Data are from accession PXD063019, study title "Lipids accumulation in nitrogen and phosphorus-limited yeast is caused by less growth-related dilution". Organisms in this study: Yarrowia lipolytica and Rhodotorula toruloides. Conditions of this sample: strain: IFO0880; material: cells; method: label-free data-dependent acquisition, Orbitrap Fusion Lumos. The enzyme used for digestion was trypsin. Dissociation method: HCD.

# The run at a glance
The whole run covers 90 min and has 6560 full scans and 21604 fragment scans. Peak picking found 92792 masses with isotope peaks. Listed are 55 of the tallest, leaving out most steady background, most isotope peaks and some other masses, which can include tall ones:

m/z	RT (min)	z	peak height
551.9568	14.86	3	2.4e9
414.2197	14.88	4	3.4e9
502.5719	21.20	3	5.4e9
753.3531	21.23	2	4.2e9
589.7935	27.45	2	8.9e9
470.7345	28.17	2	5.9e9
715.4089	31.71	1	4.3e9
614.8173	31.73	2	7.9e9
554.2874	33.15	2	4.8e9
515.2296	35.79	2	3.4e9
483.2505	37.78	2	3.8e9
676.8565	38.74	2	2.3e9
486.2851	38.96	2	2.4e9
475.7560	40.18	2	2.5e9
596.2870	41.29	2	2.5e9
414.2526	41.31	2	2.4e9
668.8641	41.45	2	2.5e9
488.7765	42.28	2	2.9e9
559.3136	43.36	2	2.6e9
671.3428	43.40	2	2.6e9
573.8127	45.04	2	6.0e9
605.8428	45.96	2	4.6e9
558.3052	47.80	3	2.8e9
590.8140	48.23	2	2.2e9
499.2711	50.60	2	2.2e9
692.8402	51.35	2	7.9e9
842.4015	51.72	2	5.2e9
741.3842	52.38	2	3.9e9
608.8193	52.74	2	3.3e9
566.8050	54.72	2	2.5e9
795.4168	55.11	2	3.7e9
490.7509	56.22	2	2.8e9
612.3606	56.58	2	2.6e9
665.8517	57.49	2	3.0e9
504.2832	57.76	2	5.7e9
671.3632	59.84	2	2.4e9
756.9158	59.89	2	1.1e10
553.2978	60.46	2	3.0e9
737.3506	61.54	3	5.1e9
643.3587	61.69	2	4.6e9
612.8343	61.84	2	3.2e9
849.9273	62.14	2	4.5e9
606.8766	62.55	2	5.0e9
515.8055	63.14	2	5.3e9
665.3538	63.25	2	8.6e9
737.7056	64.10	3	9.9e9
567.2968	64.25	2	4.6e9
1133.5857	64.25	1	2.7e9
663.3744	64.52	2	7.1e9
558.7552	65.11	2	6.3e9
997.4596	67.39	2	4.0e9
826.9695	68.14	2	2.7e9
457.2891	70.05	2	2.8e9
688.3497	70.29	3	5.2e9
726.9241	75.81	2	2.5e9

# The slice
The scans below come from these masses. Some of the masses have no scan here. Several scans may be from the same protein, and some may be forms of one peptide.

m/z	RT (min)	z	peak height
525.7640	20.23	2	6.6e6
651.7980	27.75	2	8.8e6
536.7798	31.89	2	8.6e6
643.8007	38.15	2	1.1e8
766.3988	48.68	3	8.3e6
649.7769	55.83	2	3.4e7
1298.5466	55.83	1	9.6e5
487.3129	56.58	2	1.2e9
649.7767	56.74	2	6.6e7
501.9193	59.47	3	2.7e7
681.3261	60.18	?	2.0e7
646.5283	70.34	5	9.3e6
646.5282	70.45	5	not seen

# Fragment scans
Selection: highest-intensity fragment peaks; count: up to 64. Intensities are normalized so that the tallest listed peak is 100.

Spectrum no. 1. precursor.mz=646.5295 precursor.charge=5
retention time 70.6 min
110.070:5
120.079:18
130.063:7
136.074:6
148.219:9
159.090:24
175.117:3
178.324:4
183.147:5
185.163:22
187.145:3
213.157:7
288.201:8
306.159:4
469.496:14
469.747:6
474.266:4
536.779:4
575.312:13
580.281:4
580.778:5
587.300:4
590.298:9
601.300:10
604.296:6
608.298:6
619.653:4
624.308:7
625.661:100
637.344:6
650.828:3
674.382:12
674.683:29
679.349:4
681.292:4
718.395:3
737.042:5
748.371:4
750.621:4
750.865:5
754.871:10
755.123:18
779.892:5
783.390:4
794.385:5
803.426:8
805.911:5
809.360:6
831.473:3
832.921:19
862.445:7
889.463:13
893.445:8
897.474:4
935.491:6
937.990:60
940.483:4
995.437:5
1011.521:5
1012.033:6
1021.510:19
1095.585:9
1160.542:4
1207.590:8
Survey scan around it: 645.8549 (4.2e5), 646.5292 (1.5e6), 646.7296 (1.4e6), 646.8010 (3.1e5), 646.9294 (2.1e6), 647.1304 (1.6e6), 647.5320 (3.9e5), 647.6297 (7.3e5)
Peptide: LVNNHTVDQWFPLVARPGEDHEVTGEIR - very high
Source protein: AGC/Akt protein kinase (FGENESH: predicted gene_6.376, A0A0K3CF61)
Ion assignments:
mz,ion
110.070,imm H
120.079,imm F
159.090,imm W
175.117,y1
185.163,a2
213.157,b2
288.201,y2
474.266,y4
575.312,y5
604.296,b10(2+)
625.661,y17(3+)
674.382,y6
674.683,y18(3+)
679.349,b6
783.390,y14(2+)
803.426,y7
832.921,y15(2+)
889.463,y16(2+)
893.445,b8
937.990,y17(2+)
940.483,y8
1011.521,y18(2+)
1021.510,b9
1207.590,b10

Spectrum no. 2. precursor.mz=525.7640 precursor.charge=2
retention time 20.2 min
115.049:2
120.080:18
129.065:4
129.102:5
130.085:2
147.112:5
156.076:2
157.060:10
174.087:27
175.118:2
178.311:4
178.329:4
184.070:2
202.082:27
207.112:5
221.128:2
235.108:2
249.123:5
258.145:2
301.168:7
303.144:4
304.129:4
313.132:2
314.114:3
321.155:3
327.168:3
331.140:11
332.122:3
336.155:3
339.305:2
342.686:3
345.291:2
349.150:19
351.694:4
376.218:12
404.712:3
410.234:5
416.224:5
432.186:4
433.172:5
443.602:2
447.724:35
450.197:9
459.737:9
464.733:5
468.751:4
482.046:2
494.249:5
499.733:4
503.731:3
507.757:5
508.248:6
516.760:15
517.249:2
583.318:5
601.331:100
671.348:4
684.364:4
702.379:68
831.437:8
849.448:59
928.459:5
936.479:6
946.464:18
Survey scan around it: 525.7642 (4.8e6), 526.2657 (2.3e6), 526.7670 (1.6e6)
Peptide: NSFTPQTQK - very high
Source protein: BY PROTMAP: gi|472584014|gb|EMS21630.1| aminocarboxymuconate-semialdehyde decarboxylase [Rhodosporidium toruloides NP11] gi|647400345|emb|CDR45740.1| RHTO0S11e03928g1_1 [Rhodosporidium toruloides] (FGENESH: predicted gene_3.151, A0A0K3C812)
Ion assignments:
mz,ion
120.080,imm F
129.102,y1-H2O
130.085,y1-NH3
147.112,y1
174.087,a2
184.070,b2-H2O
202.082,b2
207.112,int. SF-CO
221.128,int. FT-CO
235.108,int. SF
249.123,int. FT
258.145,y2-NH3
301.168,y5(2+)
321.155,a3
327.168,int. TPQ
331.140,b3-H2O
332.122,b3-NH3
336.155,int. SFT
342.686,y6-H2O(2+)
349.150,b3
351.694,y6(2+)
376.218,y3
416.224,y7-H2O(2+)
432.186,b4-H2O
433.172,b4-NH3
450.197,b4
459.737,y8-H2O(2+)
516.760,precursor-H2O(2+)
517.249,precursor-NH3(2+)
583.318,y5-H2O
601.331,y5
684.364,y6-H2O
702.379,y6
831.437,y7-H2O
849.448,y7
936.479,y8

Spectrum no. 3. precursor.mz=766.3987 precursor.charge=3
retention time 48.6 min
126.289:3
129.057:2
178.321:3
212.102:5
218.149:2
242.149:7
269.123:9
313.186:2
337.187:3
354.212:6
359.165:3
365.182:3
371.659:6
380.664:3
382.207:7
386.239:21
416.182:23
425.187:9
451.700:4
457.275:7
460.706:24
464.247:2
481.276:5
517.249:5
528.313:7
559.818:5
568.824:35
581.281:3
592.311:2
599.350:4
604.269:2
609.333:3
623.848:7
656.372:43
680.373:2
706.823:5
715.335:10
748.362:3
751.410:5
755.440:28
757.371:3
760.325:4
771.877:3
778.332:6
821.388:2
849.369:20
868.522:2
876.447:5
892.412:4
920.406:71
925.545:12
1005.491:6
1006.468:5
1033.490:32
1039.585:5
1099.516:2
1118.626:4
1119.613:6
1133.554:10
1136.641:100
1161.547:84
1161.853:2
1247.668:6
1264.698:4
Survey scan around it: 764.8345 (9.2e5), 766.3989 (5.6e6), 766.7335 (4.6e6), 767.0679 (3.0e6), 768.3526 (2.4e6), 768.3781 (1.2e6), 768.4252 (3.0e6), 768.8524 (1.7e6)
Peptide: RSDGSTSSAALQPNGLVGAAAPAAK - very high
Source protein: IPT/TIG domain-containing protein (FGENESH: predicted gene_11.227, A0A0K3CN29)
Ion assignments:
mz,ion
212.102,int. PN
218.149,y2
242.149,int. LQ
269.123,int. PNG
313.186,int. ALQ
359.165,b3
380.664,b8-H2O(2+)
382.207,int. PNGL
386.239,y4
425.187,b9(2+)
451.700,b10-H2O(2+)
457.275,y5
460.706,b10(2+)
481.276,int. PNGLV
517.249,b11(2+)
528.313,y6
568.824,y13(2+)
581.281,b12(2+)
599.350,y7
604.269,b6
656.372,y8
706.823,b15-NH3(2+)
715.335,b15(2+)
755.440,y9
760.325,b8-H2O
771.877,b16(2+)
778.332,b8
849.369,b9
868.522,y10
892.412,a10
920.406,b10
925.545,y11
1005.491,a11
1033.490,b11
1039.585,y12
1119.613,y13-NH3
1133.554,a12
1136.641,y13
1161.547,b12
1247.668,y14-NH3
1264.698,y14

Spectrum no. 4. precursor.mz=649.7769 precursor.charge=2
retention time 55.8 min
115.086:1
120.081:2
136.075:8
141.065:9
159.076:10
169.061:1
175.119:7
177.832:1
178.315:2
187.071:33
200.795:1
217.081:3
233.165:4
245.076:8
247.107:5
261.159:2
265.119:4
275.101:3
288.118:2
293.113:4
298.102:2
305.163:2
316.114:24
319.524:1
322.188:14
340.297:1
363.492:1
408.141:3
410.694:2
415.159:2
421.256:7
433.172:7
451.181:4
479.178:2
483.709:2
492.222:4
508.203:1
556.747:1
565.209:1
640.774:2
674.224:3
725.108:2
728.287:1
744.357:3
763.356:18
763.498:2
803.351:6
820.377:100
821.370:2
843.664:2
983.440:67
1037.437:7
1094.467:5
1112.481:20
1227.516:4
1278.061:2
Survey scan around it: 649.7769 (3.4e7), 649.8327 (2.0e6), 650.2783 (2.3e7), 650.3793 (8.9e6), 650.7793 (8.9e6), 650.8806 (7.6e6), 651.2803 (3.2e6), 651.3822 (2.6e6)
Peptide: ADEYGNC(+125.05)VFR - very high
Source protein: Succinyl-CoA:3-ketoacid-coenzyme A transferase (RHTO0S_06e02872g, A0A061B1Q2)
Ion assignments:
mz,ion
120.081,imm F
136.075,imm Y
159.076,a2
169.061,b2-H2O
175.119,y1
187.071,b2
217.081,int. DE-CO
245.076,int. DE
265.119,int. EY-CO
275.101,int. EY-H2O
288.118,a3
293.113,int. EY
298.102,b3-H2O
305.163,y2-NH3
316.114,b3
322.188,y2
408.141,int. DEY
410.694,y6(2+)
421.256,y3
451.181,a4
479.178,b4
483.709,y7-NH3(2+)
492.222,y7(2+)
556.747,y8(2+)
640.774,precursor-H2O(2+)
763.356,y5
803.351,y6-NH3
820.377,y6
983.440,y7
1094.467,y8-H2O
1112.481,y8
1227.516,y9

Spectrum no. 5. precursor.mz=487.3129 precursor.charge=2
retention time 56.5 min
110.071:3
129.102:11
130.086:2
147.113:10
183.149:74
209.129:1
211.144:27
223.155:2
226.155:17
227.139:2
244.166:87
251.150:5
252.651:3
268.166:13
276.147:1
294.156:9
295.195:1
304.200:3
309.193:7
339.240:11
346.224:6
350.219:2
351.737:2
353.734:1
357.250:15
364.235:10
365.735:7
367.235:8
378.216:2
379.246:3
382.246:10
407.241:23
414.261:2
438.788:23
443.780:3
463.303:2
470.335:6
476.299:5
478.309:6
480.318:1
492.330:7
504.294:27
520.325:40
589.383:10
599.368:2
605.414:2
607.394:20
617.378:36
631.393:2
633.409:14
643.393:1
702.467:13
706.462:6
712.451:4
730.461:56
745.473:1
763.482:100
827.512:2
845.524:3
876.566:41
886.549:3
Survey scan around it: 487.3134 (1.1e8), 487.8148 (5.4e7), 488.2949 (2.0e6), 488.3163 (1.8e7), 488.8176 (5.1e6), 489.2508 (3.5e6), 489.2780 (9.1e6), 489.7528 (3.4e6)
Peptide: no reliable match

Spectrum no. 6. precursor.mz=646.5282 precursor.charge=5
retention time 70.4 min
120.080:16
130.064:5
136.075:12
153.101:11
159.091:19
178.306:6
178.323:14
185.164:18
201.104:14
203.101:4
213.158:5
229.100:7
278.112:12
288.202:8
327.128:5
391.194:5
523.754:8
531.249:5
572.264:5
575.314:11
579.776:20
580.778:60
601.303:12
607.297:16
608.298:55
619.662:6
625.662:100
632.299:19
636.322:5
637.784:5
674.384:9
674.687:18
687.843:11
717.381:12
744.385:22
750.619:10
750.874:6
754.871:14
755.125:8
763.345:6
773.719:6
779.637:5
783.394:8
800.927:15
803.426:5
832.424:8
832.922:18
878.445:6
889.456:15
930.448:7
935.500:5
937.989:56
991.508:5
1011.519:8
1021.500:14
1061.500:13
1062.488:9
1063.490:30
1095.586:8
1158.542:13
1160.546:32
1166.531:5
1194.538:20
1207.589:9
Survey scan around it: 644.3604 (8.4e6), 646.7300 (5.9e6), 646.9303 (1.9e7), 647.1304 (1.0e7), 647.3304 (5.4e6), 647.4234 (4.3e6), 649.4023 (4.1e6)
The same precursor as scan 1 and at about the same time. Recurring here: that scan's y7, y14(2+), y15(2+), y16(2+), y17(2+), y17(3+), y18(2+) and y18(3+).
Peptide: LVNNHTVDQWFPLVARPGEDHEVTGEIR - high
Source protein: AGC/Akt protein kinase (FGENESH: predicted gene_6.376, A0A0K3CF61)
Ion assignments:
mz,ion
120.080,imm F
159.091,imm W
185.164,a2
213.158,b2
288.202,y2
575.314,y5
625.662,y17(3+)
674.384,y6
674.687,y18(3+)
783.394,y14(2+)
803.426,y7
832.424,b14(2+)
832.922,y15(2+)
889.456,y16(2+)
937.989,y17(2+)
1011.519,y18(2+)
1021.500,b9
1166.531,y10-H2O
1207.589,b10

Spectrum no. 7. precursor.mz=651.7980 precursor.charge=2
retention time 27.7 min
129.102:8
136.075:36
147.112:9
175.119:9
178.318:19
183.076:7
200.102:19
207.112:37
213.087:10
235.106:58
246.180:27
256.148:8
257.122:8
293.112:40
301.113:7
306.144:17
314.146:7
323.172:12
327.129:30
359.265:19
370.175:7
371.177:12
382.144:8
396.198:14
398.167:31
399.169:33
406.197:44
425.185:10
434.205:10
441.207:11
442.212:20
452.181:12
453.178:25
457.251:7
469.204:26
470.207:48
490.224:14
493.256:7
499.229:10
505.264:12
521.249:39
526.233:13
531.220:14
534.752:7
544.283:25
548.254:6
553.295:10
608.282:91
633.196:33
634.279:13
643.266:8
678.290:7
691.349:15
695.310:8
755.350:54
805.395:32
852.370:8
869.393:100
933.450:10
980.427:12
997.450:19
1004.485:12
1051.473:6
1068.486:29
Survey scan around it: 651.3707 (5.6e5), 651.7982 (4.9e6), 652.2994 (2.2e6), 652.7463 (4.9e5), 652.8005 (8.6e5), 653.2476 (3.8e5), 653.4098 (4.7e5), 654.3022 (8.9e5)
Peptide: YAAQNFSGAM(+15.99)AR - very high
Source protein: Succinyl-CoA:3-ketoacid-coenzyme A transferase (RHTO0S_06e02872g, A0A061B1Q2)
Ion assignments:
mz,ion
136.075,imm Y
175.119,y1
200.102,int. AQ
207.112,a2
235.106,b2
306.144,b3
314.146,int. AQN
434.205,b4
457.251,y5-CH4SO
490.224,y9-H2O(2+)
499.229,y9(2+)
521.249,y5
526.233,y10-NH3(2+)
531.220,b5-NH3
534.752,y10(2+)
544.283,y6-CH4SO
608.282,y6
678.290,b6-NH3
691.349,y7-CH4SO
695.310,b6
755.350,y7
805.395,y8-CH4SO
852.370,y8-NH3
869.393,y8
933.450,y9-CH4SO
980.427,y9-NH3
997.450,y9
1004.485,y10-CH4SO
1068.486,y10

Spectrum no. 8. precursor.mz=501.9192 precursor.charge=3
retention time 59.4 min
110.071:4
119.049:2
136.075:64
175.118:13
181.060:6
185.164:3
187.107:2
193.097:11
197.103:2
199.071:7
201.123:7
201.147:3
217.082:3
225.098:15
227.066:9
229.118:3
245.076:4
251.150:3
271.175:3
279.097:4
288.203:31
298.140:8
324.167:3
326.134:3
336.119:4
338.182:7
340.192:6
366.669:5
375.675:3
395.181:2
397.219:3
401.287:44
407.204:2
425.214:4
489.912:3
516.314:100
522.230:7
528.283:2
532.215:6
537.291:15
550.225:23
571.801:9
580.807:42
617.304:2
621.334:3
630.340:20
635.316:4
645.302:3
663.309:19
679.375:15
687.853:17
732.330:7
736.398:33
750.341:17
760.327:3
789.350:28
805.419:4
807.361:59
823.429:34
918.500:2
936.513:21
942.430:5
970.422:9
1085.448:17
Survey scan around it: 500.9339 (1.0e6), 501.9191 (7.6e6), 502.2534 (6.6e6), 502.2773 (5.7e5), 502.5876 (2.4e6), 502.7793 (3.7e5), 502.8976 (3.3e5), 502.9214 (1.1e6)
Peptide: EDVSHLSGYDLLR - very high
Source protein: Putative Exopolyphosphatase (FGENESH: predicted gene_6.365, A0A0K3CG82)
Ion assignments:
mz,ion
110.071,imm H
136.075,imm Y
175.118,y1
187.107,int. VS
197.103,int. SH-CO
201.123,int. LS
201.147,y3(2+)
217.082,a2
225.098,int. SH
227.066,b2-H2O
229.118,int. DL
245.076,b2
251.150,int. HL
271.175,y2-NH3
279.097,int. YD
288.203,y2
324.167,int. VSH
326.134,b3-H2O
336.119,int. GYD
338.182,int. SHL
340.192,y5(2+)
375.675,b7-H2O(2+)
401.287,y3
425.214,int. SHLS
516.314,y4
528.283,y9-H2O(2+)
537.291,y9(2+)
550.225,b5-H2O
571.801,y10-H2O(2+)
580.807,y10(2+)
621.334,y11-H2O(2+)
630.340,y11(2+)
663.309,b6-H2O
679.375,y5
687.853,y12(2+)
736.398,y6
750.341,b7-H2O
805.419,y7-H2O
807.361,b8-H2O
823.429,y7
918.500,y8-H2O
936.513,y8
970.422,b9-H2O
1085.448,b10-H2O

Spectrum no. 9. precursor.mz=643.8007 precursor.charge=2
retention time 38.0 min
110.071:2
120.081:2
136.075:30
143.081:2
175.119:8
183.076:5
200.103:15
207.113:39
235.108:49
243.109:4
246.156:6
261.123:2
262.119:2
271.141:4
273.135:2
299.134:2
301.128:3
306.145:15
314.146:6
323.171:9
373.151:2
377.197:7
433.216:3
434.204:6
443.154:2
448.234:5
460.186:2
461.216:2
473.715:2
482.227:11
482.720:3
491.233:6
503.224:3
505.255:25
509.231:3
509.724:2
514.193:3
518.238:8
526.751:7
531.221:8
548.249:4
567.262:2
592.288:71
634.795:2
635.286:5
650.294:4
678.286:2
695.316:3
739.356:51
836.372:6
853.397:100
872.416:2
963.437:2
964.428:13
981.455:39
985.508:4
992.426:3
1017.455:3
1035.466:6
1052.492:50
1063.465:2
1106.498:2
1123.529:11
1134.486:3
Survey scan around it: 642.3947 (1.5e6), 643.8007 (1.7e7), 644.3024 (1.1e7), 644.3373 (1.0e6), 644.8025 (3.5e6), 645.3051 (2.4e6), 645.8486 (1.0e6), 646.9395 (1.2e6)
Relative to scan 7, the neutral mass is about 15.99 Da lighter. The peaks in common include scan 7's b2, b3, b4, b6 and y1. Moved by the same mass: that scan's y5 to 505.255, y6 to 592.288, y7 to 739.356, y8 to 853.397, y9 to 981.455.
Peptide: YAAQNFSGAMAR - very high
Source protein: Succinyl-CoA:3-ketoacid-coenzyme A transferase (RHTO0S_06e02872g, A0A061B1Q2)
Ion assignments:
mz,ion
120.081,imm F
136.075,imm Y
143.081,int. AA
175.119,y1
200.103,int. AQ
207.113,a2
235.108,b2
243.109,int. QN
246.156,y2
262.119,int. NF
271.141,int. AAQ
306.145,b3
314.146,int. AQN
377.197,y3
434.204,b4
448.234,y4
461.216,int. AQNF
482.227,y9-H2O(2+)
482.720,y9-NH3(2+)
491.233,y9(2+)
505.255,y5
518.238,y10-NH3(2+)
526.751,y10(2+)
531.221,b5-NH3
548.249,b5
592.288,y6
634.795,precursor-H2O(2+)
635.286,precursor-NH3(2+)
678.286,b6-NH3
695.316,b6
739.356,y7
836.372,y8-NH3
853.397,y8
964.428,y9-NH3
981.455,y9
1035.466,y10-NH3
1052.492,y10
1106.498,y11-NH3
1123.529,y11

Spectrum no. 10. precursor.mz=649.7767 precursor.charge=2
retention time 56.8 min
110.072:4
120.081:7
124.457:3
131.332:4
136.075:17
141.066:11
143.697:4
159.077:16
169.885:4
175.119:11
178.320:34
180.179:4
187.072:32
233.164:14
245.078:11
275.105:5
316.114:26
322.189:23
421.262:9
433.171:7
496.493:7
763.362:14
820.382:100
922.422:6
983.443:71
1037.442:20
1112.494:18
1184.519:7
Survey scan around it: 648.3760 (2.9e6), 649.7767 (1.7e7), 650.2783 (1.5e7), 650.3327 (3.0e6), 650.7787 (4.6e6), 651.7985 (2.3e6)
Same precursor as scan 4. Recurring here: that scan's b3, y1, y2, y3, y5, y6, y7 and y8.
Peptide: ADEYGNC(+125.05)VFR - very high
Source protein: Succinyl-CoA:3-ketoacid-coenzyme A transferase (RHTO0S_06e02872g, A0A061B1Q2)
Ion assignments:
mz,ion
120.081,imm F
136.075,imm Y
159.077,a2
175.119,y1
187.072,b2
245.078,int. DE
316.114,b3
322.189,y2
421.262,y3
763.362,y5
820.382,y6
983.443,y7
1112.494,y8

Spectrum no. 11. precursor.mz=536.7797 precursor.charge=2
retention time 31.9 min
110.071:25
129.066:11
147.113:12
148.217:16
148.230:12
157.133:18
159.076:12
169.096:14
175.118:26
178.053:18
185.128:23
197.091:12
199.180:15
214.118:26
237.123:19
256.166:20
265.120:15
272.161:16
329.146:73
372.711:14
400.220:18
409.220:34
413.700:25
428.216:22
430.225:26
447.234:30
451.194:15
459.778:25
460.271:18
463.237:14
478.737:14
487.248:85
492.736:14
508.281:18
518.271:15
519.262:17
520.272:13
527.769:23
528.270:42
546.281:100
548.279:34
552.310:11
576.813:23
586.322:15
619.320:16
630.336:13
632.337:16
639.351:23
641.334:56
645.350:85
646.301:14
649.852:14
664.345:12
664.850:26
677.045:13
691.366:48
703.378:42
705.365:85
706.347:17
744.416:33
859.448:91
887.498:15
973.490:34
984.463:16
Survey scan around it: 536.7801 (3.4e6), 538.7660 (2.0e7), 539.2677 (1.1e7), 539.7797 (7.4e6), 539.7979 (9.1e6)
Peptide: unidentified

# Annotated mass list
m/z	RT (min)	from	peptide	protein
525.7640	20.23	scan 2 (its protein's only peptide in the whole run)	NSFTPQTQK	BY PROTMAP: gi|472584014|gb|EMS21630.1| aminocarboxymuconate-semialdehyde decarboxylase [Rhodosporidium toruloides NP11] gi|647400345|emb|CDR45740.1| RHTO0S11e03928g1_1 [Rhodosporidium toruloides] (A0A0K3C812) (rests on one peptide)
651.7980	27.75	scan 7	YAAQNFSGAM(+15.99)AR	Succinyl-CoA:3-ketoacid-coenzyme A transferase (A0A061B1Q2)
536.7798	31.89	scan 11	unassigned	-
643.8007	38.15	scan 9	YAAQNFSGAMAR	Succinyl-CoA:3-ketoacid-coenzyme A transferase (A0A061B1Q2)
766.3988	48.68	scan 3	RSDGSTSSAALQPNGLVGAAAPAAK	IPT/TIG domain-containing protein (A0A0K3CN29)
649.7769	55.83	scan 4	ADEYGNC(+125.05)VFR	Succinyl-CoA:3-ketoacid-coenzyme A transferase (A0A061B1Q2)
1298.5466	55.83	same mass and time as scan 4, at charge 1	ADEYGNC(+125.05)VFR	Succinyl-CoA:3-ketoacid-coenzyme A transferase (A0A061B1Q2)
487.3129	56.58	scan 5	unassigned	-
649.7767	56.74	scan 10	ADEYGNC(+125.05)VFR	Succinyl-CoA:3-ketoacid-coenzyme A transferase (A0A061B1Q2)
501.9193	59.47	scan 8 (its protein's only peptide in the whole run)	EDVSHLSGYDLLR	Putative Exopolyphosphatase (A0A0K3CG82) (rests on one peptide)
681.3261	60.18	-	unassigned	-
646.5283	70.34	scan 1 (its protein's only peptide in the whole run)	LVNNHTVDQWFPLVARPGEDHEVTGEIR	AGC/Akt protein kinase (A0A0K3CF61) (rests on one peptide)
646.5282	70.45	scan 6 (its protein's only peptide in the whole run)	LVNNHTVDQWFPLVARPGEDHEVTGEIR	AGC/Akt protein kinase (A0A0K3CF61) (rests on one peptide)

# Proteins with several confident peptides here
- Scans 4, 7, 9 and 10: 2 peptides of Succinyl-CoA:3-ketoacid-coenzyme A transferase (RHTO0S_06e02872g, A0A061B1Q2). These scans cover residues 210-231 of its 519 residues.